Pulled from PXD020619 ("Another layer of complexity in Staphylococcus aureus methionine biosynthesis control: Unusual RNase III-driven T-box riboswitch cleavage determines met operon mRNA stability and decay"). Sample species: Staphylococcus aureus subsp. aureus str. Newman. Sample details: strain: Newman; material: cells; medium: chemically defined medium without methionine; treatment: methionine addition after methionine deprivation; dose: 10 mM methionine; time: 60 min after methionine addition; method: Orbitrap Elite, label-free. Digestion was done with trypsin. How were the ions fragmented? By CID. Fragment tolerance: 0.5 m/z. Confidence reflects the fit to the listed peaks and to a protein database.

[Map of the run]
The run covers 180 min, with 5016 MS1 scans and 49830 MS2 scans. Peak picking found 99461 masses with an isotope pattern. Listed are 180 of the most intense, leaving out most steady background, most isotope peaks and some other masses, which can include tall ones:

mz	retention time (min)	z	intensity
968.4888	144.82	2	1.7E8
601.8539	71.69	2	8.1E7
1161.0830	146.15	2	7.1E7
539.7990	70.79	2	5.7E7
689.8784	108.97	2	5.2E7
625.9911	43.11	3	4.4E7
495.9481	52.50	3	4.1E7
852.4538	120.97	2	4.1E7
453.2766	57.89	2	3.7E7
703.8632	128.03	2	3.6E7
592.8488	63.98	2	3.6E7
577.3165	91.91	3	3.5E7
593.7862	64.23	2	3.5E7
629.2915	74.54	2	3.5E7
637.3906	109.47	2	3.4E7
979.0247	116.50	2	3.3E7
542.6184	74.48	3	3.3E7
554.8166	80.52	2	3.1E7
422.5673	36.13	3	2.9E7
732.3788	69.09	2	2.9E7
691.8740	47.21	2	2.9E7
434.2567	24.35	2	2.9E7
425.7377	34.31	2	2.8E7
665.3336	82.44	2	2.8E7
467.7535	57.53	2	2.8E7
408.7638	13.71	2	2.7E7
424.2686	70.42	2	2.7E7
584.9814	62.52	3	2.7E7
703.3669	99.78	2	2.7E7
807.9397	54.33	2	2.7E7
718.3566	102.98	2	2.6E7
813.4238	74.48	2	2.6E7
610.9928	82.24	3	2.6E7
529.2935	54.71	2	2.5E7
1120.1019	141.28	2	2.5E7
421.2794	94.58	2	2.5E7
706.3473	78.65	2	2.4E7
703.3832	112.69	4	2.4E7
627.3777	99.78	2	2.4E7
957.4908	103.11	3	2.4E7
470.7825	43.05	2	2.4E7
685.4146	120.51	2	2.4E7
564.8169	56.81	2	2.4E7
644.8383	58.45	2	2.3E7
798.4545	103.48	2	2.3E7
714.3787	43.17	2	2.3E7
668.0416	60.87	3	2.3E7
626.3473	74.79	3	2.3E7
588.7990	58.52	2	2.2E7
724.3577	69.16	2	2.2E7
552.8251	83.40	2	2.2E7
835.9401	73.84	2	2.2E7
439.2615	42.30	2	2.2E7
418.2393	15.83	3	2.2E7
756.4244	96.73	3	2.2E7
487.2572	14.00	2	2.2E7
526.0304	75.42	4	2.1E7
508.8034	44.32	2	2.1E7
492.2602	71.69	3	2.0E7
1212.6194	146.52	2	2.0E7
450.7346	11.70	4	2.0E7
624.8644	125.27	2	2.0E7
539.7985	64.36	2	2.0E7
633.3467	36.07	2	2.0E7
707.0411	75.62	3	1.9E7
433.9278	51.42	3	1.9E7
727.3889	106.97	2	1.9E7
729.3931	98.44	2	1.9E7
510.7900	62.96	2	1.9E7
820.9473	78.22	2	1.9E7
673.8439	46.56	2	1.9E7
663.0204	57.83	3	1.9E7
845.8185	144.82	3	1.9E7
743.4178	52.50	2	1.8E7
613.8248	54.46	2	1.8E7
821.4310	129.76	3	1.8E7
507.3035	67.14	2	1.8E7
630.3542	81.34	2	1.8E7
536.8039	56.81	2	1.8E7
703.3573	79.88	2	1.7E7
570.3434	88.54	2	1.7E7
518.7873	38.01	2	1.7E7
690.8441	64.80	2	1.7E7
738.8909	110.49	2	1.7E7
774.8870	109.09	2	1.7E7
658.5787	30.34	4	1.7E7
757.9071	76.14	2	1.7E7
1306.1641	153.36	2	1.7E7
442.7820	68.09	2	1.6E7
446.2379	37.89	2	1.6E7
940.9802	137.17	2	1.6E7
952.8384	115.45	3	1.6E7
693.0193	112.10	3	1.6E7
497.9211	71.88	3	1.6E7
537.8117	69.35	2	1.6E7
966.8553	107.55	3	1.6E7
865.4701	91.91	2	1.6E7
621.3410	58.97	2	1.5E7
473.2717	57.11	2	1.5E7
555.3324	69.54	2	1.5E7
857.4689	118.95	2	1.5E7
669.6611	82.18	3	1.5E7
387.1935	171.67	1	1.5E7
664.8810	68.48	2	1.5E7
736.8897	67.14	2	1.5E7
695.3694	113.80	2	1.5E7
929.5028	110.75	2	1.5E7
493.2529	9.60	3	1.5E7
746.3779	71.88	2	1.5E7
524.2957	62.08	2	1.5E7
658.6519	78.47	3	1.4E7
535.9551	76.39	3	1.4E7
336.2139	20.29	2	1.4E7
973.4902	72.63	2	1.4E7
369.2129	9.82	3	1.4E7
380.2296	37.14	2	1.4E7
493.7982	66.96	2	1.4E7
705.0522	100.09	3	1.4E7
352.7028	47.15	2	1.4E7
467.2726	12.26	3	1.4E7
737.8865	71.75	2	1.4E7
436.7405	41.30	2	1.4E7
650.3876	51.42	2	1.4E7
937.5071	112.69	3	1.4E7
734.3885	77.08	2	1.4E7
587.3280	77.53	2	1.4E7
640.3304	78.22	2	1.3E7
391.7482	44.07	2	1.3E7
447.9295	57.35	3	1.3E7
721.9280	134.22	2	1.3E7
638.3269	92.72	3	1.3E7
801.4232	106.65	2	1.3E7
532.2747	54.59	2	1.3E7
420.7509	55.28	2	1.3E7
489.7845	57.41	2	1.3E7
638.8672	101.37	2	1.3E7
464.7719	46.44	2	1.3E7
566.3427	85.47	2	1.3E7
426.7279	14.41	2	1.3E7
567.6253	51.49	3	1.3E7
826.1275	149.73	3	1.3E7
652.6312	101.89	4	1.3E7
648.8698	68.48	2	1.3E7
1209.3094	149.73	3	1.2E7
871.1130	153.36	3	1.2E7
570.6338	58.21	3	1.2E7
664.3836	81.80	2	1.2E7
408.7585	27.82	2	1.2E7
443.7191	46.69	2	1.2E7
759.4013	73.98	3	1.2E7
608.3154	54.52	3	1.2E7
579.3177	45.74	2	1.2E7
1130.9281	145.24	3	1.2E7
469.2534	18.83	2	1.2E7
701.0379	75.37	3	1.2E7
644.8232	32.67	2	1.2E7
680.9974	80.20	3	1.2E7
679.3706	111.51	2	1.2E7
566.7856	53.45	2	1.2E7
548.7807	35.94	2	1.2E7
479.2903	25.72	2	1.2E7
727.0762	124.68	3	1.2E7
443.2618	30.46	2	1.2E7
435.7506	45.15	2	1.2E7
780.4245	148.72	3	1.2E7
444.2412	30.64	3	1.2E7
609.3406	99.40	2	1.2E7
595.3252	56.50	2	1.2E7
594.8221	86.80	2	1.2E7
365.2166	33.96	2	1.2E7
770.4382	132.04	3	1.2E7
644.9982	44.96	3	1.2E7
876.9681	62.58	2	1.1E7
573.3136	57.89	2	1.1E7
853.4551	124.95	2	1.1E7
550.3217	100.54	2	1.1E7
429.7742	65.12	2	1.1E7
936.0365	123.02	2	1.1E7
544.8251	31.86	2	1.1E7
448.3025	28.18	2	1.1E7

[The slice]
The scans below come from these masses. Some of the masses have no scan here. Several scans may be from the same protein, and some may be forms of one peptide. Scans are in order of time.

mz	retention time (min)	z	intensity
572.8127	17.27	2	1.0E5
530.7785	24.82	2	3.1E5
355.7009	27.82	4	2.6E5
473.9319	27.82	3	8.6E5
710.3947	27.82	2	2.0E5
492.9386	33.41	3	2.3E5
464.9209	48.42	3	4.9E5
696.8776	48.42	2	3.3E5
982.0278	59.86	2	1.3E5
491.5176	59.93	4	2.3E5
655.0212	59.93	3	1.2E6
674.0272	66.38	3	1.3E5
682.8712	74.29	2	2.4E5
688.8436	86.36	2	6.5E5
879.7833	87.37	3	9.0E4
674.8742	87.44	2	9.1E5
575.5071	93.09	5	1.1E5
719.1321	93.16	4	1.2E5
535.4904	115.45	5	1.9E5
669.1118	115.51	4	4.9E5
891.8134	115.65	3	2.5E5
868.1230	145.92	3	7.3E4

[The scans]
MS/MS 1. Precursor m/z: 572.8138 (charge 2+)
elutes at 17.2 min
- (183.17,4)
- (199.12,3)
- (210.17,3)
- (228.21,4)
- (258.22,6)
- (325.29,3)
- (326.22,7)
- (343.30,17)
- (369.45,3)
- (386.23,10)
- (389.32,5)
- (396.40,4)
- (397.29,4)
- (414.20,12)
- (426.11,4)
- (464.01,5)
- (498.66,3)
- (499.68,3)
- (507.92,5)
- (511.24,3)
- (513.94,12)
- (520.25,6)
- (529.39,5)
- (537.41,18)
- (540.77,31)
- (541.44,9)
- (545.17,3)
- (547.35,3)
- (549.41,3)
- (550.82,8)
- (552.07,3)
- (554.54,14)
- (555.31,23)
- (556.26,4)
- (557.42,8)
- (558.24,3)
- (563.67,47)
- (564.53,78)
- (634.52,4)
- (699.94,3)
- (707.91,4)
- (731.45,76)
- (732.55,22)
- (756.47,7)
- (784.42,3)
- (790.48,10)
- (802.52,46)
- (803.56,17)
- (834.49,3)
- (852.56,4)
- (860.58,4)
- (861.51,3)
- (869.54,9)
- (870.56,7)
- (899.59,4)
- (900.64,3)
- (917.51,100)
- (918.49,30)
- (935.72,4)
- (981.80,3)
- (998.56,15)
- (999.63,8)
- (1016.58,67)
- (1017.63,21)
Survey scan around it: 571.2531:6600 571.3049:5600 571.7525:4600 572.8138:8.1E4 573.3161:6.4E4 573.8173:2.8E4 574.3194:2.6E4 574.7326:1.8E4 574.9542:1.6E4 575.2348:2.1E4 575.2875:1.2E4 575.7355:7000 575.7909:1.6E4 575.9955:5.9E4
Rank 1: KVDAPSGTLEK 0.99
Peak identities: 210.17 b2-H2O, 228.21 b2, 258.22 y2-H2O, 325.29 b3-H2O, 326.22 b3-NH3, 343.30 b3, 386.23 a4, 389.32 y3, 396.40 b4-H2O, 414.20 b4, 511.24 b5, 529.39 y5-H2O, 547.35 y5, 563.67 precursor-H2O²⁺, 634.52 y6, 731.45 y7, 732.55 y7 iso1, 756.47 b8, 784.42 y8-H2O, 802.52 y8, 803.56 y8 iso1, 852.56 b9-NH3, 869.54 b9, 899.59 y9-H2O, 900.64 y9-H2O iso1, 917.51 y9, 918.49 y9 iso1, 998.56 b10, 1016.58 y10, 1017.63 y10 iso1

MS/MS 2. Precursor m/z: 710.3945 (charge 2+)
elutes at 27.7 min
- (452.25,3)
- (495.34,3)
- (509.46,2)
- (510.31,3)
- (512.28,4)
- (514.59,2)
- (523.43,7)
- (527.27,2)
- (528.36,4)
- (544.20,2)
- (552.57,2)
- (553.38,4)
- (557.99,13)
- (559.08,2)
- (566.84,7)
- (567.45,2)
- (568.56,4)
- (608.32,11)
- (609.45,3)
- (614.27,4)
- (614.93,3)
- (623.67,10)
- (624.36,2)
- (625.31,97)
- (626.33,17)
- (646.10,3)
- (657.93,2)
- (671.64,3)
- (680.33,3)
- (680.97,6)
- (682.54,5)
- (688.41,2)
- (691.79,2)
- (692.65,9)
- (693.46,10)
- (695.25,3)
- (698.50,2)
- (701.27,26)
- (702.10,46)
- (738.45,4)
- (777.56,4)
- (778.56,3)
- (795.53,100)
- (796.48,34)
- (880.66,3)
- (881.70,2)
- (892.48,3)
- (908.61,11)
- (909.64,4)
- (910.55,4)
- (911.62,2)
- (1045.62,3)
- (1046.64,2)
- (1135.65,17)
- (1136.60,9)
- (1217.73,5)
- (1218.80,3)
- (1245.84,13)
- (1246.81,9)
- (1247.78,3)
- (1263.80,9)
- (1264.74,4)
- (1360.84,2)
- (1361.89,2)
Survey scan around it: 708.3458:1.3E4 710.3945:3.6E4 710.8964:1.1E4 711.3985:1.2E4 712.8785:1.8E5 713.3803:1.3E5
Rank 1: RQPQDIGIHSIR 0.99
Peak identities: 495.34 y4-NH3, 510.31 b4, 512.28 y4, 557.99 b10-H2O²⁺, 608.32 b5-NH3, 609.45 b5-NH3 iso1, 623.67 b11²⁺ or y11-H2O²⁺, 625.31 b5 or y5, 682.54 y6, 701.27 precursor-H2O²⁺, 738.45 b6, 795.53 y7, 796.48 y7 iso1, 892.48 y8-H2O, 908.61 b8, 909.64 b8 iso1, 1045.62 b9, 1046.64 b9 iso1, 1135.65 y10, 1136.60 y10 iso1, 1245.84 b11, 1246.81 b11 iso1, 1263.80 y11, 1264.74 y11 iso1

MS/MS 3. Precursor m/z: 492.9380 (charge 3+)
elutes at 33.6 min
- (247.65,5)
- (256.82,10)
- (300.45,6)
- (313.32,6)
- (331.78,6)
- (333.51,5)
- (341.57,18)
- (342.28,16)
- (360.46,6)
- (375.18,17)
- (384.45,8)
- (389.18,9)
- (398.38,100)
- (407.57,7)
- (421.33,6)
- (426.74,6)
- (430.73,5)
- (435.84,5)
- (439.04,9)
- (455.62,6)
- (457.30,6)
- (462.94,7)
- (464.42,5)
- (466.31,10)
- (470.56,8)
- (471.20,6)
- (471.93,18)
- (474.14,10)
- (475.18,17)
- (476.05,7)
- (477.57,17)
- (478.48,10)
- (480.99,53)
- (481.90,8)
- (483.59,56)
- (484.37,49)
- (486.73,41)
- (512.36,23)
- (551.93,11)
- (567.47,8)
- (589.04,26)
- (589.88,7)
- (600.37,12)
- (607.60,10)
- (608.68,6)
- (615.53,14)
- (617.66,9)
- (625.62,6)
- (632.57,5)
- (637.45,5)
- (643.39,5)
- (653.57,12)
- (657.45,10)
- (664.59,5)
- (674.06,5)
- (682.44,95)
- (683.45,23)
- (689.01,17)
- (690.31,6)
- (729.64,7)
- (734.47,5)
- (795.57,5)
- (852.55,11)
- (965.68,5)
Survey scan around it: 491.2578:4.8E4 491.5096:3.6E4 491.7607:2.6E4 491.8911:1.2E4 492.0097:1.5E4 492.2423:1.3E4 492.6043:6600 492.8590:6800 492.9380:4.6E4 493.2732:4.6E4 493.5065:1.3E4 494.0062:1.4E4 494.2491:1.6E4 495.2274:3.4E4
Relative to scan 2, this peptide measures about 57.02 Da heavier. The peaks in common include that scan's y4. Shifted by that mass: that scan's b4 to 567.47, b8 to 965.68.
Rank 1: (+57.02)-RQPQDIGIHSIR 0.85
Peak identities: 256.82 y4²⁺, 313.32 y5²⁺, 342.28 b2, 375.18 y3, 398.38 y7²⁺ or b6²⁺, 421.33 b3-H2O, 426.74 b7²⁺, 483.59 b8²⁺, 512.36 y4, 551.93 b9²⁺, 567.47 b4, 632.57 y11²⁺, 682.44 y6 or b5, 852.55 b7, 965.68 b8

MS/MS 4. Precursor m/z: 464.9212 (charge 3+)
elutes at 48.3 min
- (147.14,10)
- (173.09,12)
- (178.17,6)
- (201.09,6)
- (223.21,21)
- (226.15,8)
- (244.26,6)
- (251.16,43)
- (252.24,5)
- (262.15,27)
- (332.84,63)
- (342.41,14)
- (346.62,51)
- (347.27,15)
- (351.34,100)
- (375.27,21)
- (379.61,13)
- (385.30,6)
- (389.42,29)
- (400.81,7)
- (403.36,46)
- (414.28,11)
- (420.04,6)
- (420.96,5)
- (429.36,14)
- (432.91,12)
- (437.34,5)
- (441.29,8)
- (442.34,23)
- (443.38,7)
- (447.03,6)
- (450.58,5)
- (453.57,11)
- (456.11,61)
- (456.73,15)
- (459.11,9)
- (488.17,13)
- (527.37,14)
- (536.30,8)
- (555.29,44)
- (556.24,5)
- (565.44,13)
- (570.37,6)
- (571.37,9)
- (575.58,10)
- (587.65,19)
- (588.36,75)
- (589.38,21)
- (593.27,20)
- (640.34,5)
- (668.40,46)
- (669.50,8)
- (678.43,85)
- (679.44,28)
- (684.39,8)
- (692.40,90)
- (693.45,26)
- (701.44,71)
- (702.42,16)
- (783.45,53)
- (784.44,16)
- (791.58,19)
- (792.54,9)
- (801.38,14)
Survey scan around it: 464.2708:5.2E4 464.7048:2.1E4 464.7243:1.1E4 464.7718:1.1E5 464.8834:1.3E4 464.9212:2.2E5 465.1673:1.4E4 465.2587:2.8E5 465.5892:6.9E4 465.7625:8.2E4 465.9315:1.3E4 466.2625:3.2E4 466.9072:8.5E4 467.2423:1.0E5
Rank 1: GHEIVGVIENTPK 0.99
Peak identities: 147.14 y1, 226.15 y2-H2O, 244.26 y2, 346.62 b7²⁺, 351.34 y6²⁺, 400.81 y7²⁺, 403.36 b8²⁺, 429.36 y8²⁺, 437.34 b4, 441.29 y4-H2O, 442.34 y4-NH3, 443.38 y4-NH3 iso1, 536.30 b5, 570.37 y5-H2O, 571.37 y5-NH3, 575.58 b11²⁺, 588.36 y5, 589.38 y5 iso1, 593.27 b6, 668.40 y12²⁺, 684.39 y6-NH3, 692.40 b7, 693.45 b7 iso1, 701.44 y6, 702.42 y6 iso1

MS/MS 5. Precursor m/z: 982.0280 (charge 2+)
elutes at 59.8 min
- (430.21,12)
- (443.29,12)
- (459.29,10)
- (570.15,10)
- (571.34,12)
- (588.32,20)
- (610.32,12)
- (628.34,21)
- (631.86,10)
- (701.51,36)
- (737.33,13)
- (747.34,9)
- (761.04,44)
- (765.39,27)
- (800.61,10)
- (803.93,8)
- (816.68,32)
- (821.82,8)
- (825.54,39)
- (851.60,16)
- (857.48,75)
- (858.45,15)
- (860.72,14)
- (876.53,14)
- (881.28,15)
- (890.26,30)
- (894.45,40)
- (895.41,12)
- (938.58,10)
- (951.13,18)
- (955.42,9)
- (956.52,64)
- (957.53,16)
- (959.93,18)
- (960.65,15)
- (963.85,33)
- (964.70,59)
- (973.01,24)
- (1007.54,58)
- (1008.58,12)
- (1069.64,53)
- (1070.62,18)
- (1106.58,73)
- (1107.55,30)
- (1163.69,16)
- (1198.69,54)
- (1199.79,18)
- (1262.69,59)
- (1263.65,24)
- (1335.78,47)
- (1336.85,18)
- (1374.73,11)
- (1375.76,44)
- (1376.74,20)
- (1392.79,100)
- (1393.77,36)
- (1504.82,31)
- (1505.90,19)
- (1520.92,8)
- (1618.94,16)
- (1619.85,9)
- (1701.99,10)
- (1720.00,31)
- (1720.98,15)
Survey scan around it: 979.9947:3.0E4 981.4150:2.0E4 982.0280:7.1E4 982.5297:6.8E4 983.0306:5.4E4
Against scan 4, the neutral mass is about 570.30 Da heavier. Recurring here: scan 4's y5 and y6. Shifted by that mass, divided by the ion's charge: scan 4's b4 to 1007.54 (b9 here), b5 to 1106.58 (b10 here), b6 to 1163.69 (b11 here), b7 to 1262.69 (b12 here), b7²⁺ to 631.86 (b12²⁺ here).
Rank 1: LAEEKGHEIVGVIENTPK 0.99
Peak identities: 443.29 b4, 459.29 y4, 571.34 b5, 588.32 y5, 610.32 b6-H2O, 628.34 b6, 631.86 b12²⁺, 701.51 y6, 737.33 a7, 747.34 b7-H2O, 761.04 y14²⁺, 765.39 b7, 800.61 y7, 825.54 y15²⁺, 857.48 y8, 858.45 y8 iso1, 876.53 b8-H2O, 890.26 y16²⁺, 894.45 b8, 895.41 b8 iso1, 938.58 y9-H2O, 956.52 y9, 957.53 y9 iso1, 973.01 precursor-H2O²⁺, 1007.54 b9, 1008.58 b9 iso1, 1069.64 y10, 1070.62 y10 iso1, 1106.58 b10, 1107.55 b10 iso1, 1163.69 b11, 1198.69 y11, 1199.79 y11 iso1, 1262.69 b12, 1263.65 b12 iso1, 1335.78 y12, 1336.85 y12 iso1, 1374.73 y13-H2O, 1375.76 b13, 1376.74 b13 iso1, 1392.79 y13, 1393.77 y13 iso1, 1504.82 b14, 1505.90 b14 iso1, 1520.92 y14, 1618.94 b15, 1619.85 b15 iso1, 1701.99 b16-H2O, 1720.00 b16, 1720.98 b16 iso1

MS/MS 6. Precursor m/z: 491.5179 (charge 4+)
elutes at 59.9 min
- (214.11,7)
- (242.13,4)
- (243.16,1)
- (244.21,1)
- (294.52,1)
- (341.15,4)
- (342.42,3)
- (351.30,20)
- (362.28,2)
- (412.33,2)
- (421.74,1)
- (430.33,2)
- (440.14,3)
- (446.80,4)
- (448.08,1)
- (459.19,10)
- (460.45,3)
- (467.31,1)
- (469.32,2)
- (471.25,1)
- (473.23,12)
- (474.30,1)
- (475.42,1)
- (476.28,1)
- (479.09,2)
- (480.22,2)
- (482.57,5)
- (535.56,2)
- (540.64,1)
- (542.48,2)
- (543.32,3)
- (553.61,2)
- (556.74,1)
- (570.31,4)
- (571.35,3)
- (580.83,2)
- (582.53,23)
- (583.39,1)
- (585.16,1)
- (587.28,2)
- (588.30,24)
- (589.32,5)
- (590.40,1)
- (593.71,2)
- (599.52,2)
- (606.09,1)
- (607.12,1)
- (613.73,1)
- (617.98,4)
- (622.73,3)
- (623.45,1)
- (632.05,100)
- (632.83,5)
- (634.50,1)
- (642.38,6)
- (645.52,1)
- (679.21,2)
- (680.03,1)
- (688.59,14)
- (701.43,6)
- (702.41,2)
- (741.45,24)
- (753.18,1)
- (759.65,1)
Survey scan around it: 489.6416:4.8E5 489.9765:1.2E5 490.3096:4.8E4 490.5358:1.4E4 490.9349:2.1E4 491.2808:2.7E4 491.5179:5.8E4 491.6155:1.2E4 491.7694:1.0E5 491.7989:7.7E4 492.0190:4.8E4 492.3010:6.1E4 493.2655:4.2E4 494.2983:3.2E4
Same neutral mass as scan 5, at another charge and at about the same time. The peaks in common include that scan's b12²⁺, y4, y5 and y6.
Rank 1: LAEEKGHEIVGVIENTPK 0.99
Peak identities: 351.30 y6²⁺, 459.19 y4, 535.56 y10²⁺, 570.31 y5-H2O, 582.53 b11²⁺, 588.30 y5, 589.32 y5 iso1, 632.05 b12²⁺, 688.59 b13²⁺, 701.43 y6, 702.41 y6 iso1

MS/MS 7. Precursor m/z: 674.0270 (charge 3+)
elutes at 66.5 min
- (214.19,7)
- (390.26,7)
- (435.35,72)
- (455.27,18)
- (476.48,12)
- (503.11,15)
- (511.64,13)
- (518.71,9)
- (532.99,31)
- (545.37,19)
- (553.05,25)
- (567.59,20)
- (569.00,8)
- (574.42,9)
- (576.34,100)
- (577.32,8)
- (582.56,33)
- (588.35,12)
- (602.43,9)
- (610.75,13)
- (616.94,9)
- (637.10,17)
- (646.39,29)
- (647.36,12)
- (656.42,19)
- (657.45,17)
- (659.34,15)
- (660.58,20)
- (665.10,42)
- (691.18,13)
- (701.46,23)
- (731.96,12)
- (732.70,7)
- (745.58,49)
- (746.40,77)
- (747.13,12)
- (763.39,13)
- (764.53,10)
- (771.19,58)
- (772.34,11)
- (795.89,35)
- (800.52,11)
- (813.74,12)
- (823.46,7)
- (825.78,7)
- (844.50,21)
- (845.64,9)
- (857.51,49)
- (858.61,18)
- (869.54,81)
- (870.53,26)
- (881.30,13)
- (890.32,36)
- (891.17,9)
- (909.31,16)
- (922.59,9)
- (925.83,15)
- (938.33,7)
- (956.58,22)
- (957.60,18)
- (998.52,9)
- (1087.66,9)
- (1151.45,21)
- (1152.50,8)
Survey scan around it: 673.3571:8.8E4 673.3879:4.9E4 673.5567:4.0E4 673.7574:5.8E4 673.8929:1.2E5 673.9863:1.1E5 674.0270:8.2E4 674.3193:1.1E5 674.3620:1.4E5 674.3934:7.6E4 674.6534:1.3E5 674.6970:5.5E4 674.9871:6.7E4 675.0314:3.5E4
Against scan 6, this peptide measures about 57.02 Da heavier. Shared peaks include that scan's y5 and y6. Shifted by that mass, divided by the ion's charge: that scan's b11²⁺ to 610.75, b12²⁺ to 660.58.
Rank 1: (+57.02)-LAEEKGHEIVGVIENTPK 0.75
Peak identities: 214.19 a2, 476.48 b8²⁺, 532.99 b9²⁺, 582.56 b10²⁺, 588.35 y5, 610.75 b11²⁺, 660.58 b12²⁺, 701.46 y6, 800.52 y7, 825.78 y15²⁺, 857.51 y8, 858.61 y8 iso1, 890.32 y16²⁺, 925.83 y17²⁺, 956.58 y9

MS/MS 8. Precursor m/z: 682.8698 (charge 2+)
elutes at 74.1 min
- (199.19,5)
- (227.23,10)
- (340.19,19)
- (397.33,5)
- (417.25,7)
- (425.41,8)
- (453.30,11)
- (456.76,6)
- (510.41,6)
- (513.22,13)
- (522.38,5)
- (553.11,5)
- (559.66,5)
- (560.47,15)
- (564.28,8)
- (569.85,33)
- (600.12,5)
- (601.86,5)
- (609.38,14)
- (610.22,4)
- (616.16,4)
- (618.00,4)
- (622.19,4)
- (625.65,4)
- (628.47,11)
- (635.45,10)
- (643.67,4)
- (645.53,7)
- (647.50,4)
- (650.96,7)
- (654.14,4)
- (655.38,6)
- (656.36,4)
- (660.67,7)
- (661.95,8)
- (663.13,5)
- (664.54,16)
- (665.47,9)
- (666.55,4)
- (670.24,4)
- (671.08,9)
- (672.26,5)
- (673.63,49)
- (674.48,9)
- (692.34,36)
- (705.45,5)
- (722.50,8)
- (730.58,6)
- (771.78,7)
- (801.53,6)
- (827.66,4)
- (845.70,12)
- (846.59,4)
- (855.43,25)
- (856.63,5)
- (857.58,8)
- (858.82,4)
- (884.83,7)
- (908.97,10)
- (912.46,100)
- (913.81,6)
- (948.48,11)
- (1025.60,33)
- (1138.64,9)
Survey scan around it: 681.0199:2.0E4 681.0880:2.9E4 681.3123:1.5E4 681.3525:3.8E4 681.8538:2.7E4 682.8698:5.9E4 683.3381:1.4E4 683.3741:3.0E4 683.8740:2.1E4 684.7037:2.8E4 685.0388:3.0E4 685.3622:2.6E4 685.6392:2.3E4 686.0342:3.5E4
Rank 1: ILLIGYGAM(+15.99)NQR 0.99
Peak identities: 199.19 a2, 227.23 b2, 340.19 b3, 417.25 y3, 425.41 a4, 453.30 b4, 456.76 y8²⁺, 510.41 b5, 513.22 y9²⁺, 564.28 y4, 569.85 y10²⁺, 635.45 y5, 645.53 a6, 655.38 b6-H2O, 692.34 y6, 730.58 b7, 801.53 b8, 855.43 y7, 912.46 y8, 948.48 b9, 1025.60 y9, 1138.64 y10

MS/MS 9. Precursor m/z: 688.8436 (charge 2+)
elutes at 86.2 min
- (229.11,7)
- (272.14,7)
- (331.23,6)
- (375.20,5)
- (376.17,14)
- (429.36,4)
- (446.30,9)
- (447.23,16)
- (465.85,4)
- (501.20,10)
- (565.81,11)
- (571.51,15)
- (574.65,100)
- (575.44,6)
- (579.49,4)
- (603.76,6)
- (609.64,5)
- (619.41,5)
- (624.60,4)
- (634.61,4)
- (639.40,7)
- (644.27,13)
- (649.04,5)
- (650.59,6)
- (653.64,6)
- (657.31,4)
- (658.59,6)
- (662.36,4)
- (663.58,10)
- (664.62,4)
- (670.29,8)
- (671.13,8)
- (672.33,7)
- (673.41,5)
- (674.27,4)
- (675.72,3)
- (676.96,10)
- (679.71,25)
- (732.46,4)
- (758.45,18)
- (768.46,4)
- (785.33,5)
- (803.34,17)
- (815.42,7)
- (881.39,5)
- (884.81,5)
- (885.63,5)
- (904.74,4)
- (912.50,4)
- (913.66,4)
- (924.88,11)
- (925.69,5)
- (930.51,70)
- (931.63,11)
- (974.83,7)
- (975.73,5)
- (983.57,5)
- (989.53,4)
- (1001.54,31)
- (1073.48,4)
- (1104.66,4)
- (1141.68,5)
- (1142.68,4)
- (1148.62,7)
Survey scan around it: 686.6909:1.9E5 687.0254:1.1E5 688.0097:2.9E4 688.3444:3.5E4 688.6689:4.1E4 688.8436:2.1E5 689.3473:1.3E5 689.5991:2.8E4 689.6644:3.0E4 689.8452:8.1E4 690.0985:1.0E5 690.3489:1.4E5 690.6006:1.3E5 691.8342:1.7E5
Rank 1: DIFAN(+0.98)GAIQAAER 0.99
Peak identities: 229.11 b2, 375.20 y3, 376.17 b3, 446.30 y4, 447.23 b4, 465.85 y9²⁺, 501.20 y10²⁺, 565.81 y11-H2O²⁺, 574.65 y11²⁺, 619.41 b6, 662.36 a7, 670.29 y6-NH3, 679.71 precursor-H2O²⁺, 758.45 y7, 785.33 b8-H2O, 803.34 b8, 815.42 y8, 912.50 y9-H2O, 930.51 y9, 931.63 y9 iso1, 983.57 y10-H2O, 1001.54 y10, 1073.48 b11, 1148.62 y11

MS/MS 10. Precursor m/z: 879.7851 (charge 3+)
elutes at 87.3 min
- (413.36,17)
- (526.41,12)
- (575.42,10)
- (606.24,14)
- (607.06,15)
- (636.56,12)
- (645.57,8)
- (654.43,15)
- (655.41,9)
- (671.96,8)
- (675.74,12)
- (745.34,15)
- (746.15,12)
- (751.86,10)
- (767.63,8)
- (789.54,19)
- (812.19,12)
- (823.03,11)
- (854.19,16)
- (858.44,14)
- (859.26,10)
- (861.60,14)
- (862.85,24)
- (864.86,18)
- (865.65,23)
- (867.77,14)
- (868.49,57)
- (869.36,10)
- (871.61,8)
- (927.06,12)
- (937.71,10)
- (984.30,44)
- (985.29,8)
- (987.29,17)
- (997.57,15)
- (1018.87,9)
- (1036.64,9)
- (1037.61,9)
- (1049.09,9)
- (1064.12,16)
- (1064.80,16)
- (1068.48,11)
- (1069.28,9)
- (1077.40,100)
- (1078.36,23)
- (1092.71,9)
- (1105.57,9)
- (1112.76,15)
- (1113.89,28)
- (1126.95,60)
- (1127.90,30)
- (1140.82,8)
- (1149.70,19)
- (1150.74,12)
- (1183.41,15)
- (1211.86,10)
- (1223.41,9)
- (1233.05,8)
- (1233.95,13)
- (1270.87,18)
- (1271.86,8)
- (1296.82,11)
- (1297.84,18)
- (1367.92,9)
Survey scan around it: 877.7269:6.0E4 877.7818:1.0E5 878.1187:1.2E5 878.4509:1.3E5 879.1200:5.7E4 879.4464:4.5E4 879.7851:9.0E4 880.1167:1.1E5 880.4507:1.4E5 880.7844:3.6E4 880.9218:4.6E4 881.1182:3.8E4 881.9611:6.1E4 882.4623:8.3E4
Rank 1: (+57.02)-GGTIVGEHEVLFAGTDETIQITHR 0.60
Peak identities: 413.36 y3, 526.41 y4, 575.42 b11²⁺, 654.43 y5, 745.34 y13²⁺, 767.63 y6, 812.19 b16-H2O²⁺, 823.03 y22³⁺, 868.49 y7, 869.36 y7 iso1, 937.71 b9, 984.30 y17²⁺, 997.57 y8, 1036.64 b10, 1077.40 y19²⁺, 1112.76 y9, 1126.95 y20²⁺, 1149.70 b11, 1150.74 b11 iso1, 1183.41 y21²⁺, 1233.95 y22²⁺, 1270.87 y11, 1271.86 y11 iso1, 1296.82 b12, 1367.92 b13

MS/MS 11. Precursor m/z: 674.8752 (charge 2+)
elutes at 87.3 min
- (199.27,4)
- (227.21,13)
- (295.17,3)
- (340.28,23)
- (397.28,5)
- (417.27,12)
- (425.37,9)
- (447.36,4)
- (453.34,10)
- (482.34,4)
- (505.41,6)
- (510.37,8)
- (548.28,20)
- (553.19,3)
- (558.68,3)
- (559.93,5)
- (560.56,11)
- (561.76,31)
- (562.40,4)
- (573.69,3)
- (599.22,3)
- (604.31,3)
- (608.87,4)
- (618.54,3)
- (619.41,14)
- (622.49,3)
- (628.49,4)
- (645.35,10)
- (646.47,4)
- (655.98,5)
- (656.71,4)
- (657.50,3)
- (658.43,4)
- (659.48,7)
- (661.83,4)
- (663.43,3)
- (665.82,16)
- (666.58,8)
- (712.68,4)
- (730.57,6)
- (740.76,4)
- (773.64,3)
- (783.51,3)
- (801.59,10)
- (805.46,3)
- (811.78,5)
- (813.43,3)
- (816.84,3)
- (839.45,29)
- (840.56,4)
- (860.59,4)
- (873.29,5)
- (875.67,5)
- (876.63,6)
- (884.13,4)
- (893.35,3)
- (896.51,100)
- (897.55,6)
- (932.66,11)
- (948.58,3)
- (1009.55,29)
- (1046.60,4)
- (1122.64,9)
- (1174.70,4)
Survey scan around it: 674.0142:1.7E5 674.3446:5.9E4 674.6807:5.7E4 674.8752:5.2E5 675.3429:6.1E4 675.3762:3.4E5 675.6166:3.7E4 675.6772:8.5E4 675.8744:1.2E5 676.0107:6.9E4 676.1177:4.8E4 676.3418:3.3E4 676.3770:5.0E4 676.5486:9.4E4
Against scan 8, this peptide measures about 15.99 Da lighter. Recurring here: scan 8's b2, b3, b4, b5, b7, b8 and y3. Shifted by that mass: that scan's b9 to 932.66, y4 to 548.28, y5 to 619.41, y7 to 839.45, y8 to 896.51.
Rank 1: ILLIGYGAMNQR 0.99
Peak identities: 199.27 a2, 227.21 b2, 340.28 b3, 417.27 y3, 425.37 a4, 453.34 b4, 482.34 a5, 505.41 y9²⁺, 510.37 b5, 548.28 y4, 561.76 y10²⁺, 619.41 y5, 665.82 precursor-H2O²⁺, 730.57 b7, 783.51 b8-H2O, 801.59 b8, 839.45 y7, 840.56 y7 iso1, 896.51 y8, 897.55 y8 iso1, 932.66 b9, 1009.55 y9, 1046.60 b10, 1122.64 y10, 1174.70 b11

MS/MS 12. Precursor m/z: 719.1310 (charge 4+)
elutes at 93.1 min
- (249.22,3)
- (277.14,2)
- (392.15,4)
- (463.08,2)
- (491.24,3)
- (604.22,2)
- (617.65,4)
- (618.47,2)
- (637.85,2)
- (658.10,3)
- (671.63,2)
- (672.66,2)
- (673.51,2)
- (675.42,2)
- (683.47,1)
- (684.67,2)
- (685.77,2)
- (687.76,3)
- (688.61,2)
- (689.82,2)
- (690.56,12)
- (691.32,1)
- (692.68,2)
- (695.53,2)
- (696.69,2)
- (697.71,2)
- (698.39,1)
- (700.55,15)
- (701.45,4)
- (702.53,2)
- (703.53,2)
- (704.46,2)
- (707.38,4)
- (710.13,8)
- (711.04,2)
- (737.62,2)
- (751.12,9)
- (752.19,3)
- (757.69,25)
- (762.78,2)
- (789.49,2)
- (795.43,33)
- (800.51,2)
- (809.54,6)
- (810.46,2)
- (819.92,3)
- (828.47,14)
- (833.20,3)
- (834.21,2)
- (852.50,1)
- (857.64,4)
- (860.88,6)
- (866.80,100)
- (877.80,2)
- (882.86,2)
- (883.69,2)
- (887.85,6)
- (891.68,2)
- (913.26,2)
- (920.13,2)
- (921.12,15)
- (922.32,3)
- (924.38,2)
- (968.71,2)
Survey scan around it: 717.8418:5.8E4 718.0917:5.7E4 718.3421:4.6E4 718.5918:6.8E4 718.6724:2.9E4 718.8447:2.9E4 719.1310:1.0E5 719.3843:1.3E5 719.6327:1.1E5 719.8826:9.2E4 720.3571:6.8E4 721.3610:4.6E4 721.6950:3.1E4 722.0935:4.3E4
Rank 1: LYDVIVSLKENVTPVYDRHELNEK 0.99
Peak identities: 249.22 a2, 277.14 b2, 392.15 b3, 491.24 b4, 700.55 y11²⁺, 751.12 y12²⁺, 757.69 y19³⁺, 795.43 y20³⁺, 828.47 y21³⁺, 857.64 y14²⁺, 866.80 y22³⁺ or b22³⁺, 921.12 y23³⁺

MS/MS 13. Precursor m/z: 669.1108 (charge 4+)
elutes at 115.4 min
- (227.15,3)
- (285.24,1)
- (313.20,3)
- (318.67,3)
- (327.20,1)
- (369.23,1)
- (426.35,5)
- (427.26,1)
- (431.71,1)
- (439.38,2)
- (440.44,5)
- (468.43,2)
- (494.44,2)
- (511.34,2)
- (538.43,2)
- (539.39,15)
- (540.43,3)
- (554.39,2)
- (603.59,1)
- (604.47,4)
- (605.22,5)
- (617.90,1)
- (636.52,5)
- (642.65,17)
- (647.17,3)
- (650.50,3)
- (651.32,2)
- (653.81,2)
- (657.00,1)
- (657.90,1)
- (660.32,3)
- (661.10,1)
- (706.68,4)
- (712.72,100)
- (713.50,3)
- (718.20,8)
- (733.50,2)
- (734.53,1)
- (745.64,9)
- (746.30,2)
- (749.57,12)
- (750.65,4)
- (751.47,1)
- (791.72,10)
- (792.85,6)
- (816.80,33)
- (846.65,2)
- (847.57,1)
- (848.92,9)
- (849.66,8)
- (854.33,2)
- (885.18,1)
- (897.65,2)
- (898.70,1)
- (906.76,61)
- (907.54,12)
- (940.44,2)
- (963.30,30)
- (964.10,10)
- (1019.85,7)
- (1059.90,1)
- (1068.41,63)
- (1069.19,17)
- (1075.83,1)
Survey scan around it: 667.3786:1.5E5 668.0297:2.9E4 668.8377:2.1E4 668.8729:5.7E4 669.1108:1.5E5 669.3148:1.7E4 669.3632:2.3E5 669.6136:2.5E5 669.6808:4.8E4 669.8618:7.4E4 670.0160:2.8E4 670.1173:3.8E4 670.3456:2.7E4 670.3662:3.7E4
Rank 1: ILAAAVPLLDDFDIELTEAHHNKK 0.99
Peak identities: 227.15 b2, 440.44 b5, 539.39 b6, 540.43 b6 iso1, 636.52 b7, 642.65 y16³⁺, 712.72 y18³⁺, 718.20 y12²⁺, 745.64 y19³⁺, 749.57 b8, 750.65 b8 iso1, 791.72 y13²⁺, 816.80 y22³⁺, 848.92 y14²⁺, 906.76 y15²⁺, 963.30 y16²⁺, 1019.85 y17²⁺, 1068.41 y18²⁺

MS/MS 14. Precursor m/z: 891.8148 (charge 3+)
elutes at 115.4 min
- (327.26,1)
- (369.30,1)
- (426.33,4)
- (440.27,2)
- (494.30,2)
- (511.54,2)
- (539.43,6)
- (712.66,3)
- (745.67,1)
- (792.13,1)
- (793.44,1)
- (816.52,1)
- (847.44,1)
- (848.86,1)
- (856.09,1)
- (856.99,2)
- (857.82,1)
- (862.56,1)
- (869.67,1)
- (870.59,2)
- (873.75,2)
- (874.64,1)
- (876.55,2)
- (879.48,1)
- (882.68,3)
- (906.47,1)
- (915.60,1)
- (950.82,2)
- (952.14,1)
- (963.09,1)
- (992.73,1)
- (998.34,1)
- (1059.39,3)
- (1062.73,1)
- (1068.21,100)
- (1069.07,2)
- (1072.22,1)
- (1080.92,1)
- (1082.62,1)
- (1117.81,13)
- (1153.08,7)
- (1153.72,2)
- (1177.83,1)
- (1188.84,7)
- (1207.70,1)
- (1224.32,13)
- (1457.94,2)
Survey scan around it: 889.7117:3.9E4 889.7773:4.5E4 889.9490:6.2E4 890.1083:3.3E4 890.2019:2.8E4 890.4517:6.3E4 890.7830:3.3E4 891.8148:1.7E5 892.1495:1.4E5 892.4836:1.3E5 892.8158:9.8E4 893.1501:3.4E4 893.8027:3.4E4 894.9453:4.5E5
The same neutral mass as scan 13, in a different charge state and at about the same time. Shared peaks include scan 13's b5, y18²⁺ and y18³⁺.
Rank 1: ILAAAVPLLDDFDIELTEAHHNKK 0.90
Peak identities: 440.27 b5, 712.66 y18³⁺, 1068.21 y18²⁺, 1117.81 y19²⁺, 1153.08 y20²⁺, 1188.84 y21²⁺, 1224.32 y22²⁺

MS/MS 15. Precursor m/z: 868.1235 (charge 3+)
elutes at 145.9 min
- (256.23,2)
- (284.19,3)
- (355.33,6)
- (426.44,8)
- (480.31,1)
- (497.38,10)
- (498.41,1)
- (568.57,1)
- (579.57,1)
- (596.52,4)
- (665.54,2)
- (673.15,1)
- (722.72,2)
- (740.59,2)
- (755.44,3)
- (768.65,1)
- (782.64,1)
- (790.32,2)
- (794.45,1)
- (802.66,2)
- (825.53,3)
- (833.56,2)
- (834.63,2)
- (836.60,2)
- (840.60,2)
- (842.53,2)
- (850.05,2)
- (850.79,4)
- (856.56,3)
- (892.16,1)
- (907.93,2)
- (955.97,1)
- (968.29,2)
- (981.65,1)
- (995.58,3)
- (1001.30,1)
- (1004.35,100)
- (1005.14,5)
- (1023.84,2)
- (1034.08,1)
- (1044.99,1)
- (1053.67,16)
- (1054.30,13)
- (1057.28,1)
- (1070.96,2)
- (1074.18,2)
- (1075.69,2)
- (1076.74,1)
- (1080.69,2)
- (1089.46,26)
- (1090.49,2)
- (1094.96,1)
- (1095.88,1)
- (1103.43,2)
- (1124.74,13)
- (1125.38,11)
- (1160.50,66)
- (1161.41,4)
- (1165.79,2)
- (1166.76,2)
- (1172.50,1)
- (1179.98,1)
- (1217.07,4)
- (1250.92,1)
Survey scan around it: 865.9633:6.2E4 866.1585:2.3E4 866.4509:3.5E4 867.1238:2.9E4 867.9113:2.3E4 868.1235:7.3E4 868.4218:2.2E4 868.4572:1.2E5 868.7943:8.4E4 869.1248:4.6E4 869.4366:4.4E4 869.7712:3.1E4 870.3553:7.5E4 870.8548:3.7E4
Rank 1: (+57.02)-ILAAAVPLLDDFDIELTEAHHNK 0.35
Peak identities: 256.23 a2, 284.19 b2, 355.33 b3, 426.44 b4, 497.38 b5, 498.41 b5 iso1, 665.54 a7, 833.56 y14-H2O²⁺, 842.53 y14²⁺, 1004.35 y17²⁺, 1053.67 y18²⁺, 1089.46 y19²⁺, 1124.74 y20²⁺, 1160.50 y21²⁺, 1217.07 y22²⁺

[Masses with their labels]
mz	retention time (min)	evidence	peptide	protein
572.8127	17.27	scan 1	KVDAPSGTLEK	dapB
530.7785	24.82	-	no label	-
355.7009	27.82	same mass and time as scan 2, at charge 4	RQPQDIGIHSIR	dapB
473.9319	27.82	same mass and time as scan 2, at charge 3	RQPQDIGIHSIR	dapB
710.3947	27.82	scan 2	RQPQDIGIHSIR	dapB
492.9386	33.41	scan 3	(+57.02)-RQPQDIGIHSIR	dapB
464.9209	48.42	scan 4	GHEIVGVIENTPK	dapB
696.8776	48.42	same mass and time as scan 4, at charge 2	GHEIVGVIENTPK	dapB
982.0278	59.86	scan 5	LAEEKGHEIVGVIENTPK	dapB
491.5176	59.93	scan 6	LAEEKGHEIVGVIENTPK	dapB
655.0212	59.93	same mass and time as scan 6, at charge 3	LAEEKGHEIVGVIENTPK	dapB
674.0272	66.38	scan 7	(+57.02)-LAEEKGHEIVGVIENTPK (uncertain)	dapB, if the peptide is right
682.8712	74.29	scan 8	ILLIGYGAM(+15.99)NQR	dapB
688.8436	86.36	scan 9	DIFAN(+0.98)GAIQAAER	dapB
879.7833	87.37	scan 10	(+57.02)-GGTIVGEHEVLFAGTDETIQITHR (uncertain)	dapB, if the peptide is right
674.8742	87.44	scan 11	ILLIGYGAMNQR	dapB
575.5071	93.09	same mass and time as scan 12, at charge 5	LYDVIVSLKENVTPVYDRHELNEK	dapB
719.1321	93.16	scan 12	LYDVIVSLKENVTPVYDRHELNEK	dapB
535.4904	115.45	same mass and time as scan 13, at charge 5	ILAAAVPLLDDFDIELTEAHHNKK	dapB
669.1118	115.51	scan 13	ILAAAVPLLDDFDIELTEAHHNKK	dapB
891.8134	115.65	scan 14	ILAAAVPLLDDFDIELTEAHHNKK	dapB
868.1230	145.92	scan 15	(+57.02)-ILAAAVPLLDDFDIELTEAHHNK (only a guess)	dapB, if the peptide is right

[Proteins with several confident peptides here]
- Scans 1, 2, 3, 4, 5, 6, 8, 9, 11, 12, 13 and 14: 8 peptides of 4-hydroxy-tetrahydrodipicolinate reductase (dapB, A6QGU7). These scans cover residues 3-14, 18-35, 116-185 and 214-226 of its 240 residues. Scans 7, 10 and 15 may belong here too.